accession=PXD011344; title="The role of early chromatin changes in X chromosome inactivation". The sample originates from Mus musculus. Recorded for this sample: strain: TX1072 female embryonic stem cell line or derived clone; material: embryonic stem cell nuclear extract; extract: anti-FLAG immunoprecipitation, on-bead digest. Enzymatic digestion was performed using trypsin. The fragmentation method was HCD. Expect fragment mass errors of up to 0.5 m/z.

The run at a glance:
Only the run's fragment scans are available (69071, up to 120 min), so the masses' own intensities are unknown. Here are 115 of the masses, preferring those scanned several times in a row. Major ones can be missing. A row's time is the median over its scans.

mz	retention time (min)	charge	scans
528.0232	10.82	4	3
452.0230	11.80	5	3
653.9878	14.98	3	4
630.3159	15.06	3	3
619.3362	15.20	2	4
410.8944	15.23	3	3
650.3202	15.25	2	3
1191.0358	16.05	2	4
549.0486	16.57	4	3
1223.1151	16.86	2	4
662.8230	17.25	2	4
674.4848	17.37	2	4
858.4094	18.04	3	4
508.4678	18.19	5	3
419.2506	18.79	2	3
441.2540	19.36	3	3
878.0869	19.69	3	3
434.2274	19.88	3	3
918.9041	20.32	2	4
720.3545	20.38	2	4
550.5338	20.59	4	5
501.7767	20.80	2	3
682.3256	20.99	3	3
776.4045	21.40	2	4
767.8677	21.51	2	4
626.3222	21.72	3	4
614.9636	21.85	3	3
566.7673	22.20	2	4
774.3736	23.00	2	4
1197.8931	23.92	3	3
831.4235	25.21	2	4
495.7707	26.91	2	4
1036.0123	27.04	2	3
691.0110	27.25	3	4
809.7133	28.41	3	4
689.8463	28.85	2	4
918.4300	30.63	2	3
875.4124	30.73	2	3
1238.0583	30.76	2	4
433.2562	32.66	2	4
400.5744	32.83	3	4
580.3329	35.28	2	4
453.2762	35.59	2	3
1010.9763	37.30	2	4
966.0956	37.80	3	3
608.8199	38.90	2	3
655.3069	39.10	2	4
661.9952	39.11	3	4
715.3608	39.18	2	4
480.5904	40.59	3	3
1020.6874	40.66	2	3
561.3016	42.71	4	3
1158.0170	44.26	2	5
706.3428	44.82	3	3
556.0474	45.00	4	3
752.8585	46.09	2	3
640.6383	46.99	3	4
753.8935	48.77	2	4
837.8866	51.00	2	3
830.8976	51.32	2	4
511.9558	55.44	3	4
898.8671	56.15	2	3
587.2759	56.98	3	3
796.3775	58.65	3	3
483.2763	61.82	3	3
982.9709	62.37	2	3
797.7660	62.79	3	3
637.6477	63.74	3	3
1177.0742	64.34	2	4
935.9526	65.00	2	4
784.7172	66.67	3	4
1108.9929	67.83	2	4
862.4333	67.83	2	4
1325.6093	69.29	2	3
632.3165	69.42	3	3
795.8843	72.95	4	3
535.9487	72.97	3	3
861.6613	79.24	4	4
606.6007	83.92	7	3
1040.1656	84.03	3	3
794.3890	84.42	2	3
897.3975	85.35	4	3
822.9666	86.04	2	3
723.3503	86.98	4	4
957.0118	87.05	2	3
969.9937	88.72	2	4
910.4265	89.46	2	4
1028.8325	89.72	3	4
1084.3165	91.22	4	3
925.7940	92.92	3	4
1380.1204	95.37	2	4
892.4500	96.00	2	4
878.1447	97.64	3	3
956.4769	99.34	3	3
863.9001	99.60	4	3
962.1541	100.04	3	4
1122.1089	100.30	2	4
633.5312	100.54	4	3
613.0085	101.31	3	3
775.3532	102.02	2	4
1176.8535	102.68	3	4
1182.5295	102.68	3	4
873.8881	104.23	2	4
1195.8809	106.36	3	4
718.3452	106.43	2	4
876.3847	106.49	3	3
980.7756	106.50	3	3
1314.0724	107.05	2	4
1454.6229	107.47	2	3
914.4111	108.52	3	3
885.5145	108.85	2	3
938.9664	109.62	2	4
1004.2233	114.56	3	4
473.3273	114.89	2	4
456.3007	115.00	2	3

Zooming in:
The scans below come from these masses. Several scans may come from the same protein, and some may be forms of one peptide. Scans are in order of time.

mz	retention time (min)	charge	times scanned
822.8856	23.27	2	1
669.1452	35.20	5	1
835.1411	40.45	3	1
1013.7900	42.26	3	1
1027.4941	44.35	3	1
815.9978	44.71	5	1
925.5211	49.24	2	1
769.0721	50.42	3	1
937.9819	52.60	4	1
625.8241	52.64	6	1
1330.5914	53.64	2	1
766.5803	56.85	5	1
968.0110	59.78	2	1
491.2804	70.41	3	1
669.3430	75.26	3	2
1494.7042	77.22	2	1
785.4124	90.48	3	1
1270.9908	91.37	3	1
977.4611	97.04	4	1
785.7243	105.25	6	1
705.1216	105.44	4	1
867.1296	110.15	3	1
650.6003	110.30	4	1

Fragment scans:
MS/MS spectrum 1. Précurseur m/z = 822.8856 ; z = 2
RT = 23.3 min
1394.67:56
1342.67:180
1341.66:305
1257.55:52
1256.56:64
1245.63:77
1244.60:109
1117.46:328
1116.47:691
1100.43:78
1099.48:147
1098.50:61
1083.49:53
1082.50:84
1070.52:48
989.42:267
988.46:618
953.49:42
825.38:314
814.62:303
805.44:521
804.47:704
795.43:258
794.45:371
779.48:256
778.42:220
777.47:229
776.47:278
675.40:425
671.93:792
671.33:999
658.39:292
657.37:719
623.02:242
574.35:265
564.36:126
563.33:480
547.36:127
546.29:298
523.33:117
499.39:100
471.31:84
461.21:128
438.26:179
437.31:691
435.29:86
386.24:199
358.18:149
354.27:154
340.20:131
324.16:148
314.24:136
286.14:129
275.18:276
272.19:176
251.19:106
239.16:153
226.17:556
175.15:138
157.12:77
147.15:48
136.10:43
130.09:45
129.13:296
Best candidate: SSEPKQYFDQYPR (0.99)
Source protein: Tight junction protein 1 (Tjp1, P39447)
Interpreted peaks: y2+ +PR at 272.19, y3+ +Y at 435.29, y4+ +Q at 563.33, y6+ +FD at 825.38, y7+ +Y at 988.46, y8+ +Q at 1116.47, y9+ +K at 1244.60, y9++ at 623.02, y10+ +P at 1341.66, y10++ at 671.33, y12++ +SE at 779.48, b6+ at 657.37, b9+ +YFD at 1082.50, y4-NH3+ at 546.29, y8-H2O+ at 1098.50, y8-NH3+ at 1099.48, b3-H2O+ at 286.14, a2+ at 147.15, y1+ or b2+ at 175.15, imm Y at 136.10, y4-NH3+ iso1 at 547.36, y4+ iso1 at 564.36, b6+ iso1 at 658.39, y7+ iso1 at 989.42, b9+ iso1 at 1083.49, y8-NH3+ iso1 at 1100.43, y8+ iso1 at 1117.46, y9+ iso1 at 1245.63, y10+ iso1 at 1342.67

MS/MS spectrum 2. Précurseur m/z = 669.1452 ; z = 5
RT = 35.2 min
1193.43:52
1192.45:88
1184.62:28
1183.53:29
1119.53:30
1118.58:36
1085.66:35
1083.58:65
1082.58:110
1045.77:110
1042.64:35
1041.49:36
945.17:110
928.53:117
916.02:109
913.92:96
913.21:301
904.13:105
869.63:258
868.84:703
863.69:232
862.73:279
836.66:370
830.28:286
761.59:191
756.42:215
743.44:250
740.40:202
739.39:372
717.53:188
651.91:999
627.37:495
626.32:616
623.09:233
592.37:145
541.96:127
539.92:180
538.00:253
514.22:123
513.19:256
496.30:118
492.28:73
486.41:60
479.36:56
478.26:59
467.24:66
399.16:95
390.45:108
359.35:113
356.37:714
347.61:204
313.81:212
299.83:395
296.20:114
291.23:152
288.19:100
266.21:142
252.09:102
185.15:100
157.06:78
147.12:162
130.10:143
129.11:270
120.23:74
Best candidate: FNHNLLPSETVHKPELSSKTPTS[Phospho]PKTLMK (0.90) or FNHNLLPSETVHKPELSSKTPT[Phospho]SPKTLMK (0.05)
The doubt is over which residue is modified.
Source protein: Tight junction protein 1 (Tjp1, P39447)
Interpreted peaks (best match): y1+ +K at 147.12, y4+ +TLM at 492.28, y6+ +PK at 717.53, y6++ at 359.35, y9+ +PTS[Phospho] at 1082.58, y9++ at 541.96, y10+ +T at 1183.53, y10++ at 592.37, y13++ +SSK at 743.44, y16++ +PEL at 913.21, y17+++ +K at 651.91, y18++ +H at 1045.77, y23+++ at 868.84, b3+ +FNH at 399.16, b4+ +N at 513.19, b5+ +L at 626.32, b5++ at 313.81, b6+ +L at 739.39, y1-H2O+ at 129.11, y10-H3PO4+ at 1085.66, y16-H2O++ at 904.13, b4-NH3+ at 496.30, b6+ iso1 at 740.40, y9+ iso1 at 1083.58

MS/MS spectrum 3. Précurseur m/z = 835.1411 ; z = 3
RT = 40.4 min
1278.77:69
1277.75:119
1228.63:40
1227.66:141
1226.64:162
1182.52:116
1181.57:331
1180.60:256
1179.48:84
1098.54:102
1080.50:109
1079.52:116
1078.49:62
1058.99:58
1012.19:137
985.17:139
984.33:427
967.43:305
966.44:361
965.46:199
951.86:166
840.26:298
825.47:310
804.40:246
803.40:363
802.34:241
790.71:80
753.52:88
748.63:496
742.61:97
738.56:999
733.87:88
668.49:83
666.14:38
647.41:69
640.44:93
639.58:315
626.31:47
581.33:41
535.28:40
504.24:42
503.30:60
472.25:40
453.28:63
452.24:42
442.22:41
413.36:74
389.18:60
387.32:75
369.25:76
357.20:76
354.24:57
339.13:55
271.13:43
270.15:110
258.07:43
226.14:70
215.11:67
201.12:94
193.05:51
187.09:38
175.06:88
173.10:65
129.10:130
Best candidate: TLYRLPEPQKPQVKPPEDIVR (0.90)
Source protein: Tight junction protein 1 (Tjp1, P39447)
Interpreted peaks: y1+ +R at 175.06, y3+ +IV at 387.32, y7+ at 825.47, y7++ at 413.36, y10+ +QVK at 1180.60, y11+ +P at 1277.75, y11++ at 639.58, b2+ +TL at 215.11, b5+ +YRL at 647.41, b9+ at 1098.54, b10+ +K at 1226.64, b14++ at 840.26, b18++ at 1058.99, y3-H2O+ at 369.25, a2+ at 187.09, b10+ iso1 at 1227.66, y11+ iso1 at 1278.77

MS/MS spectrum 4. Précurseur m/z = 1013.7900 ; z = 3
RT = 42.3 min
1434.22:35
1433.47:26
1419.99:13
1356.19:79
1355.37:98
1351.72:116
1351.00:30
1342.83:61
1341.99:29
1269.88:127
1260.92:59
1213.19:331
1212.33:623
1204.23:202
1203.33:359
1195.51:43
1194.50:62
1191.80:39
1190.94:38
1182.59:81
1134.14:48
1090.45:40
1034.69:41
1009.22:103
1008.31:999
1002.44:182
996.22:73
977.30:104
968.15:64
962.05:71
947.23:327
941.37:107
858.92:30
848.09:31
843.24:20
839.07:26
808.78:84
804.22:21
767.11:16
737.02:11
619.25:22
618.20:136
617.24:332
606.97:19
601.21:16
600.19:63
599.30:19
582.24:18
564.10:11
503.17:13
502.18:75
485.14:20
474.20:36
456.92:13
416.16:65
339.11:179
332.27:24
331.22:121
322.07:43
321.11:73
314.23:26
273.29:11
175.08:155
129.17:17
Best candidate: SNHYDPEEDEEYYRKQLSYFDRR (0.99)
Source protein: Tight junction protein 1 (Tjp1, P39447)
Interpreted peaks: y1+ +R at 175.08, y2+ +R at 331.22, y12++ at 848.09, y14++ +EE at 977.30, y15++ +D at 1034.69, y18++ +PEE at 1212.33, y18+++ at 808.78, y19++ +D at 1269.88, y20++ +Y at 1351.00, y21+++ +H at 947.23, b3+ +SNH at 339.11, b4+ +Y at 502.18, b5+ +D at 617.24, b7+ +PE at 843.24, b21++ at 1355.37, y2-NH3+ at 314.23, y12-H2O++ at 839.07, y14-H2O++ at 968.15, y18-H2O++ at 1203.33, b3-H2O+ at 321.11, b5-NH3+ at 600.19, a4+ at 474.20, b4+ iso1 at 503.17, b5-NH3+ iso1 at 601.21, b5+ iso1 at 618.20

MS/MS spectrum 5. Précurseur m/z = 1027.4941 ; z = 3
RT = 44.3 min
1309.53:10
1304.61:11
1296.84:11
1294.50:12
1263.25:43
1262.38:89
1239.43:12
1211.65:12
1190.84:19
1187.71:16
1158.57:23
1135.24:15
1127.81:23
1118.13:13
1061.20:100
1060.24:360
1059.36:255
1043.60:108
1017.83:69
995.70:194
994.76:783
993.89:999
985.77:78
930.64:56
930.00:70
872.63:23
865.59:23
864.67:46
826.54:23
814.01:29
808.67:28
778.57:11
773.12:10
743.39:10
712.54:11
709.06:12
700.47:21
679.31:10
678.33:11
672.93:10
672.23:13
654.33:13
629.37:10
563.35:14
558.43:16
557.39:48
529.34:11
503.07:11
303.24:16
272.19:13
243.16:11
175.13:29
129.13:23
Best candidate: [Carbamyl]-AEVSRDSEAAERGPEGSSPEAVPGDATIPR (0.30)
Source protein: Polyamine-modulated factor 1 (Pmf1, Q9CPV5), if the peptide is right
Interpreted peaks: y1+ +R at 175.13, y5+ at 557.39, y8+ +PGD at 826.54, b10+ at 1059.36, b18++ at 930.00, b25++ at 1262.38, y5+ iso1 at 558.43

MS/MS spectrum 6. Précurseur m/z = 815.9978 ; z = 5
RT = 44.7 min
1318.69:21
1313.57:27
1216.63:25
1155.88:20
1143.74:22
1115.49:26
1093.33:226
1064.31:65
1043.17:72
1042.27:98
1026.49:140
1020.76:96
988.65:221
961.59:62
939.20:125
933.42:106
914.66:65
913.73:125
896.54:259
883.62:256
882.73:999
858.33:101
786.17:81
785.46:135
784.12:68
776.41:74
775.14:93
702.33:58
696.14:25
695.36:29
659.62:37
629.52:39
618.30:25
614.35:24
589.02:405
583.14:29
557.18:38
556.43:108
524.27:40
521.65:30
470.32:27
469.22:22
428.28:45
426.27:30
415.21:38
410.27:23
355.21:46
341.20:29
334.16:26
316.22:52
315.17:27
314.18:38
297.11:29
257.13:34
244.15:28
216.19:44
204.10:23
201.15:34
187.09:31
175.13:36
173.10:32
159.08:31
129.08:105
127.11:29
Best candidate: GAQGEGNSVSLDFQNSYMSKPDPPPSQSKPATFRPPTR (0.99)
Source protein: Tight junction protein 1 (Tjp1, P39447)
Interpreted peaks: y1+ +R at 175.13, y3++ +PT at 187.09, y4+ +P at 470.32, y11++ at 629.52, y14++ +PSQ at 785.46, y16++ +PP at 882.73, y18++ +PD at 988.65, y21+++ +MSK at 775.14, y23+++ +SY at 858.33, y24+++ +N at 896.54, y25+++ +Q at 939.20, y27+++ +DF at 1026.49, y29+++ +SL at 1093.33, b2+ +GA at 129.08, b3+ +Q at 257.13, b4+ +G at 314.18, b7+ +EGN at 614.35, b12+ at 1115.49, y3-H2O+ at 355.21, b4-NH3+ at 297.11

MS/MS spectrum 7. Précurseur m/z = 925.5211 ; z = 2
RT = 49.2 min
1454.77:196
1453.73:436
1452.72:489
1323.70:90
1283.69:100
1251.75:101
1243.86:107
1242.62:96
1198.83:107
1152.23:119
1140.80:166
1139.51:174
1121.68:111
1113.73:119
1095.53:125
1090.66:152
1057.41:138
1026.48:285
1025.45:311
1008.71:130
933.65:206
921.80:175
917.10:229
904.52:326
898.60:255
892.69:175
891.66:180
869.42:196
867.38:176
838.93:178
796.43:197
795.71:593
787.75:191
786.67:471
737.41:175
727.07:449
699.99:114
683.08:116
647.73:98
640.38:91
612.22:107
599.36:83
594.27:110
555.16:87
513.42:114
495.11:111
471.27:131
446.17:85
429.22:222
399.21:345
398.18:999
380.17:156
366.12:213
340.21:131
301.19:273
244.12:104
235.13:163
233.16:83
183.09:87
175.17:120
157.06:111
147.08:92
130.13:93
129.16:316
Best candidate: LFHPLEQSIWAVKGPK (0.99)
Source protein: Oxysterol-binding protein-related protein 8 (Osbpl8, B9EJ86)
Interpreted peaks: y1+ +K at 147.08, y2+ +P at 244.12, y3+ +G at 301.19, y4+ +K at 429.22, y6+ +AV at 599.36, y8+ +IW at 898.60, y10+ +QS at 1113.73, y11+ +E at 1242.62, y13+ +PL at 1452.72, y13++ at 727.07, y14++ +H at 795.71, b3+ +LFH at 398.18, b4+ +P at 495.11, b6+ +LE at 737.41, b10+ at 1251.75, y1-H2O+ at 129.16, b3-H2O+ at 380.17, a2+ at 233.16, b3+ iso1 at 399.21, y13+ iso1 at 1453.73

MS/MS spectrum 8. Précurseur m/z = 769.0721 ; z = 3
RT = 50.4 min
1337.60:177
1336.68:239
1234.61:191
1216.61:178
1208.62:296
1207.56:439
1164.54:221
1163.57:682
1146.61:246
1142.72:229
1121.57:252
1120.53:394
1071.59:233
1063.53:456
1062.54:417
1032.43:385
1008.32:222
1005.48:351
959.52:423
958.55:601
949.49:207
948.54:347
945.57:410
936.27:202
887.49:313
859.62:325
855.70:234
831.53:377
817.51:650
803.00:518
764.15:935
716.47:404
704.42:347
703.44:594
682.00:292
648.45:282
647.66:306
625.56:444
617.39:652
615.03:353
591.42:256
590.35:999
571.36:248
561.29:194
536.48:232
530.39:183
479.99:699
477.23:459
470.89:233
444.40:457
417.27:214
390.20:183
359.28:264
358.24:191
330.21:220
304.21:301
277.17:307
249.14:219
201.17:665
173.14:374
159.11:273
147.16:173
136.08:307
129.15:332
Best candidate: TRVTTSLQALATGTELTDQNGK (0.90)
Source protein: Serine/threonine-protein kinase VRK3 (Vrk3, Q8K3G5)
Interpreted peaks: y1+ +K at 147.16, y5+ at 561.29, y9+ at 1005.48, y10+ +G at 1062.54, y11+ +T at 1163.57, y12+ +A at 1234.61, b8+ at 887.49, b8++ at 444.40, b9+ +A at 958.55, b9++ at 479.99, b10+ +L at 1071.59, b10++ at 536.48, b11+ +A at 1142.72, y1-H2O+ at 129.15, y11-NH3+ at 1146.61, y12-H2O+ at 1216.61, b9+ iso1 at 959.52, y11+ iso1 at 1164.54

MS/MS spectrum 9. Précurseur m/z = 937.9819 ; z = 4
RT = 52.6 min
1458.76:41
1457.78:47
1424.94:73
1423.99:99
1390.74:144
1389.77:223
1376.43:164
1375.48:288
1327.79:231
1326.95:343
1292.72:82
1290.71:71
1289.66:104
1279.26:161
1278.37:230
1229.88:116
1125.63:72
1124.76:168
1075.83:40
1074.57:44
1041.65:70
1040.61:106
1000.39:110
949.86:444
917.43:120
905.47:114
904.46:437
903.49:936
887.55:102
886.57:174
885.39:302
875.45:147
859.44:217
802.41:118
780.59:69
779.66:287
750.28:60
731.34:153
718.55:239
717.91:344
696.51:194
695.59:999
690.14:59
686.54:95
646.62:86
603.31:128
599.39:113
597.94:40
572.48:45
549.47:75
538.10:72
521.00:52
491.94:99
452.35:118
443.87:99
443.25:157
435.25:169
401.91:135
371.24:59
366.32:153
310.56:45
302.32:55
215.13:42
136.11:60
Best candidate: RYDPAQATPPPPPLPSQYSQPAPPLSSSSLHIHSK (0.90)
Source protein: Tight junction protein 1 (Tjp1, P39447)
Interpreted peaks: y3+ +HSK at 371.24, y12+ at 1292.72, y13+ +P at 1389.77, y15++ +PA at 779.66, y20+++ at 717.91, y21++ +P at 1124.76, y21+++ at 750.28, y23++ +PL at 1229.88, y24++ +P at 1278.37, y25++ +P at 1326.95, y26++ +P at 1375.48, y26+++ at 917.43, y27++ +P at 1423.99, y27+++ at 949.86, b3+ +RYD at 435.25, b5+ +PA at 603.31, b6+ +Q at 731.34, b6++ at 366.32, b7+ +A at 802.41, b7++ at 401.91, b8+ +T at 903.49, b8++ at 452.35, b9+ +P at 1000.39, b10++ +P at 549.47, b11++ +P at 597.94, b12++ +P at 646.62, a8+ at 875.45, imm Y at 136.11, b8+ iso1 at 904.46, y13+ iso1 at 1390.74

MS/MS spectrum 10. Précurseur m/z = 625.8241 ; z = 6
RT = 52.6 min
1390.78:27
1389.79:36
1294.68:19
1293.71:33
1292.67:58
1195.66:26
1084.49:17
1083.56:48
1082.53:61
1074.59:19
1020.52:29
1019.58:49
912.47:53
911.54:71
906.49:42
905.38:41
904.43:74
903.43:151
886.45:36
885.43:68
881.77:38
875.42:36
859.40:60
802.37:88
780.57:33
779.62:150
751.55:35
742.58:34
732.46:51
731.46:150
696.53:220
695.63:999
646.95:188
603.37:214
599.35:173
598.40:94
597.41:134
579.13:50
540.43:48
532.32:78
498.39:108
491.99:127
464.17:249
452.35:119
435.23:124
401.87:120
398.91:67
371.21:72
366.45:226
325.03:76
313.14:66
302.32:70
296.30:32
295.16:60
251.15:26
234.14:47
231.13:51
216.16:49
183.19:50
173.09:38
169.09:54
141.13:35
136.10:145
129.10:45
Best candidate: RYDPAQATPPPPPLPSQYSQPAPPLSSSSLHIHSK with an M+1 precursor (0.85)
Source protein: Tight junction protein 1 (Tjp1, P39447)
Interpreted peaks: y2+ +SK at 234.14, y3+ +H at 371.21, y9++ at 498.39, y10+ +S at 1082.53, y11+ +L at 1195.66, y12+ +P at 1292.67, y13+ +P at 1389.79, y13++ at 695.63, y15++ +PA at 779.62, b3+ +RYD at 435.23, b4+ +P at 532.32, b6+ +AQ at 731.46, b6++ at 366.45, b7+ +A at 802.37, b7++ at 401.87, b8+ +T at 903.43, b8++ at 452.35, b14++ at 751.55, y2-H2O+ at 216.16, b8-H2O+ at 885.43, b9-H2O++ at 491.99, a8+ at 875.42, b5+ or y5-H2O+ at 603.37, imm Y at 136.10, b6+ iso1 at 732.46, b8+ iso1 at 904.43, y10+ iso1 at 1083.56, y12+ iso1 at 1293.71, y13+ iso1 at 1390.78

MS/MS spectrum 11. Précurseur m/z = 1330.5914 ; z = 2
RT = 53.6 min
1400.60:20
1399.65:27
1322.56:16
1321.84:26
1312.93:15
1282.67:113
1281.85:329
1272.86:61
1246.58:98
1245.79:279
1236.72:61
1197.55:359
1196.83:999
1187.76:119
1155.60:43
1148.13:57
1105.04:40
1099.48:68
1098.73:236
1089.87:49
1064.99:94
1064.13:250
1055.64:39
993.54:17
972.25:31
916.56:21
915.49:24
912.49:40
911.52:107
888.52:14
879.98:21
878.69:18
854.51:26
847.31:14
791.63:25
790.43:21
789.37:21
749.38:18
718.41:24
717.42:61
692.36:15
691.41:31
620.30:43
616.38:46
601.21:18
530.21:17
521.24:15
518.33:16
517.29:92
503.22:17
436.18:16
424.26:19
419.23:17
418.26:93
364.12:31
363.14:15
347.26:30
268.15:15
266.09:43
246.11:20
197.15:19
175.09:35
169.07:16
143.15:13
Best candidate: AVPVS[Phospho]PSAVEEDEDEDGHTVVATAR (0.90) or AVPVSPS[Phospho]AVEEDEDEDGHTVVATAR (0.05)
The doubt is over which residue is modified.
Source protein: Tight junction protein 1 (Tjp1, P39447)
Interpreted peaks (best match): y1+ +R at 175.09, y2+ +A at 246.11, y3+ +T at 347.26, y4+ +A at 418.26, y5+ +V at 517.29, y6+ +V at 616.38, y7+ +T at 717.42, y8+ +H at 854.51, y9+ +G at 911.52, y11+ +ED at 1155.60, y13+ +ED at 1399.65, y20++ at 1064.13, y23++ +PVS[Phospho] at 1245.79, b3+ +AVP at 268.15, b8+ at 789.37, y21-H3PO4++ at 1098.73, y23-H2O++ at 1236.72, b5-H3PO4+ at 436.18, b7-H3PO4+ at 620.30, b8-H3PO4+ at 691.41, b9-H3PO4+ at 790.43, a2+ at 143.15, y23-H3PO4++ or y22++ at 1196.83, precursor-H3PO4++ at 1281.85, precursor-H2O++ at 1321.84, y4+ iso1 at 419.23, y5+ iso1 at 518.33, b8-H3PO4+ iso1 at 692.36, y9+ iso1 at 912.49, y13+ iso1 at 1400.60

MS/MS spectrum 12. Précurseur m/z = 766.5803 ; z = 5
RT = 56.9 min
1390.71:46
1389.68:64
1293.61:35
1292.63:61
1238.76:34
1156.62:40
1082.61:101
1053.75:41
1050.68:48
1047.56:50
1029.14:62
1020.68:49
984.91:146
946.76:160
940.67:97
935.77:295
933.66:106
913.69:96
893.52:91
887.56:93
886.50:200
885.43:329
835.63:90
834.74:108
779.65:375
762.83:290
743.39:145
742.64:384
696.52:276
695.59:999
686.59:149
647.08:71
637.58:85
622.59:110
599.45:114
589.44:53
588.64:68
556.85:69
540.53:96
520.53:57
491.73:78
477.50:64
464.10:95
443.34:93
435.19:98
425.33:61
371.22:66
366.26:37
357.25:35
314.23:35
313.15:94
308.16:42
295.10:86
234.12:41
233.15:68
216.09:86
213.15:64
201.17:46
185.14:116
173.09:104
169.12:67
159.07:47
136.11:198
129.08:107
Compared with scan 9, this peptide measures about 79.97 Da heavier. Recurring here: that scan's b3+, b6++, y3+, y12+, y13+ and y15++.
Best candidate: RYDPAQAT[Phospho]PPPPPLPSQYSQPAPPLSSSSLHIHSK (0.85)
Source protein: Tight junction protein 1 (Tjp1, P39447)
Interpreted peaks: y3+ +HSK at 371.22, y10+ at 1082.61, y12+ +PL at 1292.63, y12++ at 647.08, y13+ +P at 1389.68, y13++ at 695.59, y15++ +PA at 779.65, b3+ +RYD at 435.19, b6++ +PAQ at 366.26, b18++ at 1029.14, y2-H2O+ at 216.09, b8-H3PO4+ at 885.43, b8-H3PO4++ at 443.34, b9-H3PO4++ at 491.73, b10-H3PO4++ at 540.53, b14-H3PO4++ at 742.64, a1+ or y1-H2O+ at 129.08, imm Y at 136.11, b8-H3PO4+ iso1 at 886.50, y12+ iso1 at 1293.61, y13+ iso1 at 1390.71

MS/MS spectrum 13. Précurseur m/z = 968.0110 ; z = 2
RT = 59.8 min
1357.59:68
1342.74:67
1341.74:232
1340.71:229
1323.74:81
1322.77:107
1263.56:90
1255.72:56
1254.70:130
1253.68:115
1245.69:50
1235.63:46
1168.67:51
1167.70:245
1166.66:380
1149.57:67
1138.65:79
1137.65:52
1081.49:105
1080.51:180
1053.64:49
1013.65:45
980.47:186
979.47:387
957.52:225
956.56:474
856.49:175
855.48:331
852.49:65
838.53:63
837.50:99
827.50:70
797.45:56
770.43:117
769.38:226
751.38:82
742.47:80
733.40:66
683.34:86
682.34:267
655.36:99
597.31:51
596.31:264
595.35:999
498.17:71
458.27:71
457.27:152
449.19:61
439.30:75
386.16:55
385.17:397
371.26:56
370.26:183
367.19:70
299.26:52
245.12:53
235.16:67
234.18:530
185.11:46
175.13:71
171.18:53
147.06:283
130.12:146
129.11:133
Best candidate: VAKASILDFCTNQHLFK (0.90)
Source protein: Solute carrier family 22 member 14 (Slc22a14, Q497L9)
Interpreted peaks: y1+ +K at 147.06, y9+ at 1137.65, b2+ +VA at 171.18, b3+ +K at 299.26, b4+ +A at 370.26, b5+ +S at 457.27, b11+ at 1149.57, b12+ +N at 1263.56, y1-H2O+ at 129.11, y1-NH3+ at 130.12, y6-NH3+ at 769.38, b5-H2O+ at 439.30, b12-H2O+ at 1245.69, a7+ or y5-NH3+ at 655.36, b4+ iso1 at 371.26, y6-NH3+ iso1 at 770.43

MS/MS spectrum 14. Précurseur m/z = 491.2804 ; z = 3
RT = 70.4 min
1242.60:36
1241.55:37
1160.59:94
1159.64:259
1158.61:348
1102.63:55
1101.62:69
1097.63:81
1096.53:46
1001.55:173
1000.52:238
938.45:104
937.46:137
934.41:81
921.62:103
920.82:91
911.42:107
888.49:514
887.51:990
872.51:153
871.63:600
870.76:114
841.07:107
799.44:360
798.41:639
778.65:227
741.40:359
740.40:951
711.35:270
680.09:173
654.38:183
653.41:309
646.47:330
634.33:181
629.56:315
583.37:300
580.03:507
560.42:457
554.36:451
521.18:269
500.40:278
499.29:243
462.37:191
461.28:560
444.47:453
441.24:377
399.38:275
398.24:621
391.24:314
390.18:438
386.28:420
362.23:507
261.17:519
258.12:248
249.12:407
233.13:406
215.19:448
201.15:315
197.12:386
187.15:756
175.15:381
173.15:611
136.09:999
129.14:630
Best candidate: ITVGTLFSVLHER (0.99)
Source protein: Inactive serine/threonine-protein kinase TEX14 (Tex14, Q7M6U3)
Interpreted peaks: y1+ +R at 175.15, y3+ +HE at 441.24, y4+ +L at 554.36, y5+ +V at 653.41, y6+ +S at 740.40, y7+ +F at 887.51, y7++ at 444.47, y8+ +L at 1000.52, y9+ +T at 1101.62, y10+ +G at 1158.61, y10++ at 580.03, y11++ +V at 629.56, y12++ +T at 680.09, b2+ +IT at 215.19, b2-H2O+ at 197.12, a2+ at 187.15, y6+ iso1 at 741.40, y7+ iso1 at 888.49, y8+ iso1 at 1001.55, y9+ iso1 at 1102.63, y10+ iso1 at 1159.64

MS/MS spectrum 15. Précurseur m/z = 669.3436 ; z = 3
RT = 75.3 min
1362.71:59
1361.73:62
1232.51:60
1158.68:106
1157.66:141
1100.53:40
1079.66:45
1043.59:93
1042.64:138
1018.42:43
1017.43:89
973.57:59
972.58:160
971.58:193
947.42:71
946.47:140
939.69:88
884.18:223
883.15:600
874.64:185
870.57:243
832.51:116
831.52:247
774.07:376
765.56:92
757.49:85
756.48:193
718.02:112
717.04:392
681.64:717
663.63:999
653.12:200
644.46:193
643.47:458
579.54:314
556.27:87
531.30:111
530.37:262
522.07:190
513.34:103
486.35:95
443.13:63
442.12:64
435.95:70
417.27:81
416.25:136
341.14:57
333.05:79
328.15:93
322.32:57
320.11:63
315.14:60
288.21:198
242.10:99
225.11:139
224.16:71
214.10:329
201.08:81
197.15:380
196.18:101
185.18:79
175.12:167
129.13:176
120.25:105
Best candidate: QLCDNAGFDATNILNKLR (0.99)
Source protein: T-complex protein 1 subunit eta (Cct7, P80313)
Interpreted peaks: y1+ +R at 175.12, y2+ +L at 288.21, y3+ +K at 416.25, y4+ +N at 530.37, y5+ +L at 643.47, y5++ at 322.32, y6+ +I at 756.48, y7+ +N at 870.57, y8+ +T at 971.58, y8++ at 486.35, y9+ +A at 1042.64, y9++ at 522.07, y10+ +D at 1157.66, y10++ at 579.54, y11++ +F at 653.12, y12+ +G at 1361.73, y12++ at 681.64, y13++ +A at 717.04, y14++ +N at 774.07, y15++ +D at 831.52, y16++ +C at 883.15, y17++ +L at 939.69, b2+ +QL at 242.10, b2-H2O+ at 224.16, b2-NH3+ at 225.11, b3-NH3+ at 328.15, b4-H2O+ at 442.12, b5-H2O+ at 556.27, b10-H2O+ at 1017.43, b12-H2O+ at 1232.51, a2+ at 214.10, precursor-H2O+++ at 663.63, y4+ iso1 at 531.30, y5+ iso1 at 644.46, y6+ iso1 at 757.49, y9+ iso1 at 1043.59, y10+ iso1 at 1158.68, y12+ iso1 at 1362.71

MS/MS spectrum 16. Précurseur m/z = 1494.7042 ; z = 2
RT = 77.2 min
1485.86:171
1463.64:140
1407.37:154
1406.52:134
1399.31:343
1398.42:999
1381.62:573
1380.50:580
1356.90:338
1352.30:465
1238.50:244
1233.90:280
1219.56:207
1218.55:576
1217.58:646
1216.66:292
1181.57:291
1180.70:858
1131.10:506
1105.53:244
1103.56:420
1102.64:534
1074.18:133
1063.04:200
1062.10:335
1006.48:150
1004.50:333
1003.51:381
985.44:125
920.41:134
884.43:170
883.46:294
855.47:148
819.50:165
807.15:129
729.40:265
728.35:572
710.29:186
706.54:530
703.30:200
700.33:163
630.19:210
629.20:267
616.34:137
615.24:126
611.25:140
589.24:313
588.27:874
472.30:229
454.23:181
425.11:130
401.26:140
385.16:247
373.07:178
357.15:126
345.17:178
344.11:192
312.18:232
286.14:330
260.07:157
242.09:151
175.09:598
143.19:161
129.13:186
Best candidate: GLDVEDVKFVINYDYPN[Deamidated]SSEDYIHR (0.60) or GLDVEDVKFVIN[Deamidated]YDYPNSSEDYIHR (0.20)
The doubt is over which residue is modified.
Source protein: Probable ATP-dependent RNA helicase DDX5 (Ddx5, Q61656), if the peptide is right
Interpreted peaks (best match): y1+ +R at 175.09, y2+ +H at 312.18, y4+ +YI at 588.27, y5+ +D at 703.30, y8+ +SSE at 1006.48, y10+ +PN[Deamidated] at 1218.55, y11+ +Y at 1381.62, y18++ at 1131.10, y19++ +V at 1180.70, y22++ +VED at 1352.30, b3+ +GLD at 286.14, b4+ +V at 385.16, b6+ +ED at 629.20, b7+ +V at 728.35, b9+ +KF at 1003.51, b10+ +V at 1102.64, b6-H2O+ at 611.25, b7-H2O+ at 710.29, b9-H2O+ at 985.44, a2+ at 143.19, a4+ at 357.15, a7+ at 700.33, precursor-H2O++ at 1485.86, y4+ iso1 at 589.24, b7+ iso1 at 729.40, b10+ iso1 at 1103.56, y10+ iso1 at 1219.56

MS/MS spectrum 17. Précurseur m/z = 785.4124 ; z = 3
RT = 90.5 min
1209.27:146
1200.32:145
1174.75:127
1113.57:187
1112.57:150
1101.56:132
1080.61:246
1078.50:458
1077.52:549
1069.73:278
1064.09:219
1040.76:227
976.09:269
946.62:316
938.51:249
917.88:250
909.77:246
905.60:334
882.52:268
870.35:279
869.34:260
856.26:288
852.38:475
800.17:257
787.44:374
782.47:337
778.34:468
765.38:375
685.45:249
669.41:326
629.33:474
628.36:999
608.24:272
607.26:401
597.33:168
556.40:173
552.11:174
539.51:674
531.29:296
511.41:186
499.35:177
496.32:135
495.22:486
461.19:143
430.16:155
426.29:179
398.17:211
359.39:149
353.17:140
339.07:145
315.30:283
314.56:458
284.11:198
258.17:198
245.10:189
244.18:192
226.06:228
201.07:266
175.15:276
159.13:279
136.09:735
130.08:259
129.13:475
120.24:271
Best candidate: AVSGQLLLPPWNPQSSAPFESK with an M+1 precursor (0.90)
Source protein: Inactive serine/threonine-protein kinase TEX14 (Tex14, Q7M6U3)
Interpreted peaks: y5+ at 607.26, y7+ +SA at 765.38, y8+ +S at 852.38, y10+ +PQ at 1077.52, y10++ at 539.51, b3+ +AVS at 258.17, b4+ +G at 315.30, b6+ +QL at 556.40, b7+ +L at 669.41, b8+ +L at 782.47, y1-H2O+ at 129.13, imm W at 159.13, y10+ iso1 at 1078.50

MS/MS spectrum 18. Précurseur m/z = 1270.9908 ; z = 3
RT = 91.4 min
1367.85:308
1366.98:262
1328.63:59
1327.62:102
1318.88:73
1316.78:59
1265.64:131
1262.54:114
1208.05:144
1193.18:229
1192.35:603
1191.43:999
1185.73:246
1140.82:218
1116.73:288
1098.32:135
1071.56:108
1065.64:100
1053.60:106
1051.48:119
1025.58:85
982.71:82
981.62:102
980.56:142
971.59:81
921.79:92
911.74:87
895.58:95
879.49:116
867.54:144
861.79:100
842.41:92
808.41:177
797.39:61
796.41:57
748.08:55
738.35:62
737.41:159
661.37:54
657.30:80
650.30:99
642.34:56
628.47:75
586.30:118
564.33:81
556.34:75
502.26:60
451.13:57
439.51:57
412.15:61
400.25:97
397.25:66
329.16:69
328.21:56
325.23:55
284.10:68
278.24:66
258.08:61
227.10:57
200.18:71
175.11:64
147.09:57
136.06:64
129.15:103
Best candidate: no confident match

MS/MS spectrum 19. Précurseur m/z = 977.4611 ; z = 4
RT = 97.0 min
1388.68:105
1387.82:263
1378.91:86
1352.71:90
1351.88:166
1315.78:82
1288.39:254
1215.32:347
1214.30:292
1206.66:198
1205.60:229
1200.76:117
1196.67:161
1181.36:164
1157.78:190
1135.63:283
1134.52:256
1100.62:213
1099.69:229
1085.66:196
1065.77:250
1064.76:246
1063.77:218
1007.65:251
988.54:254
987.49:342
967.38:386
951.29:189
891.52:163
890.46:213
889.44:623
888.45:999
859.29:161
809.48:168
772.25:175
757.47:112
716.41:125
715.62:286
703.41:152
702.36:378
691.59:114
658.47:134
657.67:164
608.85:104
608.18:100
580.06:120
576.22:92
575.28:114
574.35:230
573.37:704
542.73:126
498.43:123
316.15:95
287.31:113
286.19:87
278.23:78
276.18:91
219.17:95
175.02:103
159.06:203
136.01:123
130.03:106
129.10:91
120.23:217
Best candidate: ARHAQGGMWYGVDINNENIADNFQAFVWEPAMVR (0.99)
Source protein: T-complex protein 1 subunit eta (Cct7, P80313)
Interpreted peaks: y1+ +R at 175.02, y5+ at 573.37, y5++ at 287.31, y6+ +E at 702.36, y7+ +W at 888.45, y8+ +V at 987.49, y9+ +F at 1134.52, y10+ +A at 1205.60, b8+ at 809.48, b9++ +W at 498.43, b11++ +YG at 608.18, b18++ at 1007.65, b20++ +IA at 1099.69, b22++ +DN at 1214.30, b24++ +FQ at 1351.88, y5-H2O++ at 278.23, imm Y at 136.01, imm W at 159.06, y5+ iso1 at 574.35, y6+ iso1 at 703.41, y7+ iso1 at 889.44, y8+ iso1 at 988.54, y10+ iso1 at 1206.66

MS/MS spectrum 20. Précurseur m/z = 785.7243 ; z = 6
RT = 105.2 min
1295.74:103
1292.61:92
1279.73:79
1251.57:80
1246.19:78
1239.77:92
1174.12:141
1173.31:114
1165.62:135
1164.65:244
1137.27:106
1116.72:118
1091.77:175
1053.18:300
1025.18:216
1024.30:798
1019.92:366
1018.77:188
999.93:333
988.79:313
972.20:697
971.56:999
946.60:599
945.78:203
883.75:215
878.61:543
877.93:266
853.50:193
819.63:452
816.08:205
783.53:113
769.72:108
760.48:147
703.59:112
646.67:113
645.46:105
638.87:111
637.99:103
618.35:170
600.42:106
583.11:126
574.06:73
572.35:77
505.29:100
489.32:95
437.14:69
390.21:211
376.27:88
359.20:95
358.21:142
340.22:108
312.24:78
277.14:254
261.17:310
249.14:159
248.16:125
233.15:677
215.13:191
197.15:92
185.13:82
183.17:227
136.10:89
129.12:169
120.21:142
Best candidate: LFELDPLTGEWHYKFSDTRPWDPLNDMIQFEKDGVIQTK (0.90)
Source protein: Oxysterol-binding protein-related protein 8 (Osbpl8, B9EJ86)
Interpreted peaks: y2+ +TK at 248.16, y3+ +Q at 376.27, y4+ +I at 489.32, y6+ +GV at 645.46, y7+ +D at 760.48, y10+ +FEK at 1164.65, y10++ at 583.11, y11+ +Q at 1292.61, y12++ +I at 703.59, y15++ +NDM at 883.75, y17++ +PL at 988.79, y22+++ at 877.93, y28+++ at 1137.27, b2+ +LF at 261.17, b3+ +E at 390.21, b5+ +LD at 618.35, y1-H2O+ at 129.12, y10-H2O++ at 574.06, b5-H2O+ at 600.42, a2+ at 233.15, y3-H2O+ or b6++ at 358.21, imm F at 120.21, imm Y at 136.10, y10+ iso1 at 1165.62

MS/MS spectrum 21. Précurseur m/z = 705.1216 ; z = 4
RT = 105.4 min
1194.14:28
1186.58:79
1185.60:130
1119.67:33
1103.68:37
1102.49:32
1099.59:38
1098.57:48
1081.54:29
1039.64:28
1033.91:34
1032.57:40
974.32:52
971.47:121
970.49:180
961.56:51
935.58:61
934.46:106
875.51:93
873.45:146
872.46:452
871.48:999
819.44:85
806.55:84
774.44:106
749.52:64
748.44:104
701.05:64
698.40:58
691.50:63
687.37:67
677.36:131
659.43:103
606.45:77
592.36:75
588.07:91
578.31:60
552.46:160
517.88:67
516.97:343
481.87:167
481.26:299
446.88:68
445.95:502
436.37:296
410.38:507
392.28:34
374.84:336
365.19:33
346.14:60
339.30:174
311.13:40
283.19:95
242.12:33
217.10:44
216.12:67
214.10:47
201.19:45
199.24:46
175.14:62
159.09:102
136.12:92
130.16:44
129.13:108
Best candidate: [Acetyl]-AKPPAVAAAAAAAASEELSQVPDEELLR (0.99)
Source protein: Coiled-coil domain-containing protein 85C (Ccdc85c, E9Q6B2)
Interpreted peaks: y1+ +R at 175.14, y3++ +LL at 201.19, y5+ +EE at 659.43, y6+ +D at 774.44, y7+ +P at 871.48, y8+ +V at 970.49, y9+ +Q at 1098.57, y10+ +S at 1185.60, b2+ +[Acetyl]-AK at 242.12, b6+ at 606.45, b7+ +A at 677.36, b8+ +A at 748.44, b8++ at 374.84, b9+ +A at 819.44, b9++ at 410.38, b10++ +A at 445.95, b11+ +A at 961.56, b11++ at 481.26, b12+ +A at 1032.57, b12++ at 516.97, b13+ +A at 1103.68, b13++ at 552.46, b14++ +A at 588.07, y9-NH3+ at 1081.54, a2+ at 214.10, b3+ or b7++ at 339.30, b4+ or y7++ at 436.37, b8+ iso1 at 749.52, y7+ iso1 at 872.46, y8+ iso1 at 971.47, y9+ iso1 at 1099.59, y10+ iso1 at 1186.58

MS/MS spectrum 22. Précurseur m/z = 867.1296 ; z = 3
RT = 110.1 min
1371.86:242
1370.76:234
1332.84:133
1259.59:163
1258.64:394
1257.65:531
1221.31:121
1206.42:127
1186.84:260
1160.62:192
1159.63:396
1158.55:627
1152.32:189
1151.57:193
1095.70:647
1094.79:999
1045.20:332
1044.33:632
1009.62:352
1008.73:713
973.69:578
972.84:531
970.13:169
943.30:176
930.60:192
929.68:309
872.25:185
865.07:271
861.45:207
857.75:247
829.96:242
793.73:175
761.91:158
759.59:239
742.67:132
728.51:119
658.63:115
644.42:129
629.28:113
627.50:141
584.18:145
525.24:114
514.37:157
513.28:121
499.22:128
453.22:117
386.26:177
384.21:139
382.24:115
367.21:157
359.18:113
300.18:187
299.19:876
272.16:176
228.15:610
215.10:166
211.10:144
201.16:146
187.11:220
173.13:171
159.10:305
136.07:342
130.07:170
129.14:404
Best candidate: INALTAASEAACLIVSVDETIKNPR (0.99)
Source protein: T-complex protein 1 subunit eta (Cct7, P80313)
Interpreted peaks: y2+ +PR at 272.16, y3+ +N at 386.26, y4+ +K at 514.37, y5+ +I at 627.50, y6+ +T at 728.51, y10+ at 1158.55, y11+ +V at 1257.65, y12+ +I at 1370.76, y13++ +L at 742.67, y16++ +AAC at 865.07, y17++ +E at 929.68, y18++ +S at 972.84, y19++ +A at 1008.73, y20++ +A at 1044.33, y21++ +T at 1094.79, y22++ +L at 1151.57, y23++ +A at 1186.84, b2+ +IN at 228.15, b3+ +A at 299.19, b5+ +LT at 513.28, b18++ at 872.25, b2-NH3+ at 211.10, precursor-H2O+++ at 861.45, y10+ iso1 at 1159.63, y11+ iso1 at 1258.64, y12+ iso1 at 1371.86

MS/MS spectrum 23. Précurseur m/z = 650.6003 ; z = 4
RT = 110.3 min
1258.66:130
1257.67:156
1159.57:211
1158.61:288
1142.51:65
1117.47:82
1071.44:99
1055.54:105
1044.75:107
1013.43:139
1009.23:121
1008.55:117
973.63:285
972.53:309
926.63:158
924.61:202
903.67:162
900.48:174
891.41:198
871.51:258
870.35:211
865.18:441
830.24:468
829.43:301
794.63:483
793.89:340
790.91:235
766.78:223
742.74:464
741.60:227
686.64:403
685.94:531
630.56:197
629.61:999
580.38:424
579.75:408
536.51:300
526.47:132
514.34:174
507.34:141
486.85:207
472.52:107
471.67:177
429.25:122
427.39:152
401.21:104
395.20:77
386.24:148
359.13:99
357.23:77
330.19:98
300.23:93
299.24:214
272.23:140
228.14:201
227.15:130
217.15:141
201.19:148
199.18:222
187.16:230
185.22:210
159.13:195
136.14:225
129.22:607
Same neutral mass as scan 22, in a different charge state and at about the same time. Recurring here: that scan's y2+, y3+, y4+, y10+, y11+, y13++, y16++ and y19++.
Best candidate: INALTAASEAACLIVSVDETIKNPR (0.99)
Source protein: T-complex protein 1 subunit eta (Cct7, P80313)
Interpreted peaks: y2+ +PR at 272.23, y3+ +N at 386.24, y4+ +K at 514.34, y7++ +ETI at 429.25, y8+ +D at 972.53, y8++ at 486.85, y9++ +V at 536.51, y10+ +S at 1158.61, y11+ +V at 1257.67, y11++ at 629.61, y12++ +I at 685.94, y13++ +L at 742.74, y14++ +C at 793.89, y15++ +A at 829.43, y16++ +A at 865.18, y19++ +ASE at 1008.55, b2+ +IN at 228.14, b3+ +A at 299.24, b9+ at 871.51, b11+ +AA at 1013.43, b4-NH3+ at 395.20, b10-H2O+ at 924.61, y10+ iso1 at 1159.57, y11+ iso1 at 1258.66

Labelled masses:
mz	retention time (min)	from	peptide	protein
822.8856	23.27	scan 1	SSEPKQYFDQYPR	Tjp1
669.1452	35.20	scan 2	FNHNLLPSETVHKPELSSKTPTS[Phospho]PKTLMK (site uncertain)	Tjp1
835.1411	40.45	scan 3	TLYRLPEPQKPQVKPPEDIVR	Tjp1
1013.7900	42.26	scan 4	SNHYDPEEDEEYYRKQLSYFDRR	Tjp1
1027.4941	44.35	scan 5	[Carbamyl]-AEVSRDSEAAERGPEGSSPEAVPGDATIPR (only a guess)	Pmf1, if the peptide is right
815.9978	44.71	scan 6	GAQGEGNSVSLDFQNSYMSKPDPPPSQSKPATFRPPTR	Tjp1
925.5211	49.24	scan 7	LFHPLEQSIWAVKGPK	Osbpl8
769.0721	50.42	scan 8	TRVTTSLQALATGTELTDQNGK	Vrk3
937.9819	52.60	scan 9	RYDPAQATPPPPPLPSQYSQPAPPLSSSSLHIHSK	Tjp1
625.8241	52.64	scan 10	RYDPAQATPPPPPLPSQYSQPAPPLSSSSLHIHSK with an M+1 precursor	Tjp1
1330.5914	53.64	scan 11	AVPVS[Phospho]PSAVEEDEDEDGHTVVATAR (site uncertain)	Tjp1
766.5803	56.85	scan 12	RYDPAQAT[Phospho]PPPPPLPSQYSQPAPPLSSSSLHIHSK	Tjp1
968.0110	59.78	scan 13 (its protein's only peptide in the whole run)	VAKASILDFCTNQHLFK	Slc22a14 (rests on one peptide)
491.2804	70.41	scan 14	ITVGTLFSVLHER	Tex14
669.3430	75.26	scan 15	QLCDNAGFDATNILNKLR	Cct7
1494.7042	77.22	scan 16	GLDVEDVKFVINYDYPN[Deamidated]SSEDYIHR (uncertain)	Ddx5, if the peptide is right
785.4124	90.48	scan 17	AVSGQLLLPPWNPQSSAPFESK with an M+1 precursor	Tex14
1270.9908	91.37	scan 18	unknown	-
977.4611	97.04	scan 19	ARHAQGGMWYGVDINNENIADNFQAFVWEPAMVR	Cct7
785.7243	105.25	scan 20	LFELDPLTGEWHYKFSDTRPWDPLNDMIQFEKDGVIQTK	Osbpl8
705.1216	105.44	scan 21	[Acetyl]-AKPPAVAAAAAAAASEELSQVPDEELLR	Ccdc85c
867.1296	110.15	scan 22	INALTAASEAACLIVSVDETIKNPR	Cct7
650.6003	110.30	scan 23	INALTAASEAACLIVSVDETIKNPR	Cct7

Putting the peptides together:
- Scans 1, 2, 3, 4, 6, 9, 10, 11 and 12: 7 peptides of Tight junction protein 1 (Tjp1, P39447). These scans cover residues 1184-1196, 1321-1364, 1416-1488, 1545-1573 and 1610-1634 of its 1745 residues.
- Scans 7 and 20: 2 peptides of Oxysterol-binding protein-related protein 8 (Osbpl8, B9EJ86). These scans cover residues 212-227 and 731-769 of its 889 residues.
- Scans 14 and 17: 2 peptides of Inactive serine/threonine-protein kinase TEX14 (Tex14, Q7M6U3). These scans cover residues 323-335 and 939-960 of its 1450 residues.
- Scans 15, 19, 22 and 23: 3 peptides of T-complex protein 1 subunit eta (Cct7, P80313). These scans cover residues 448-524 of its 544 residues.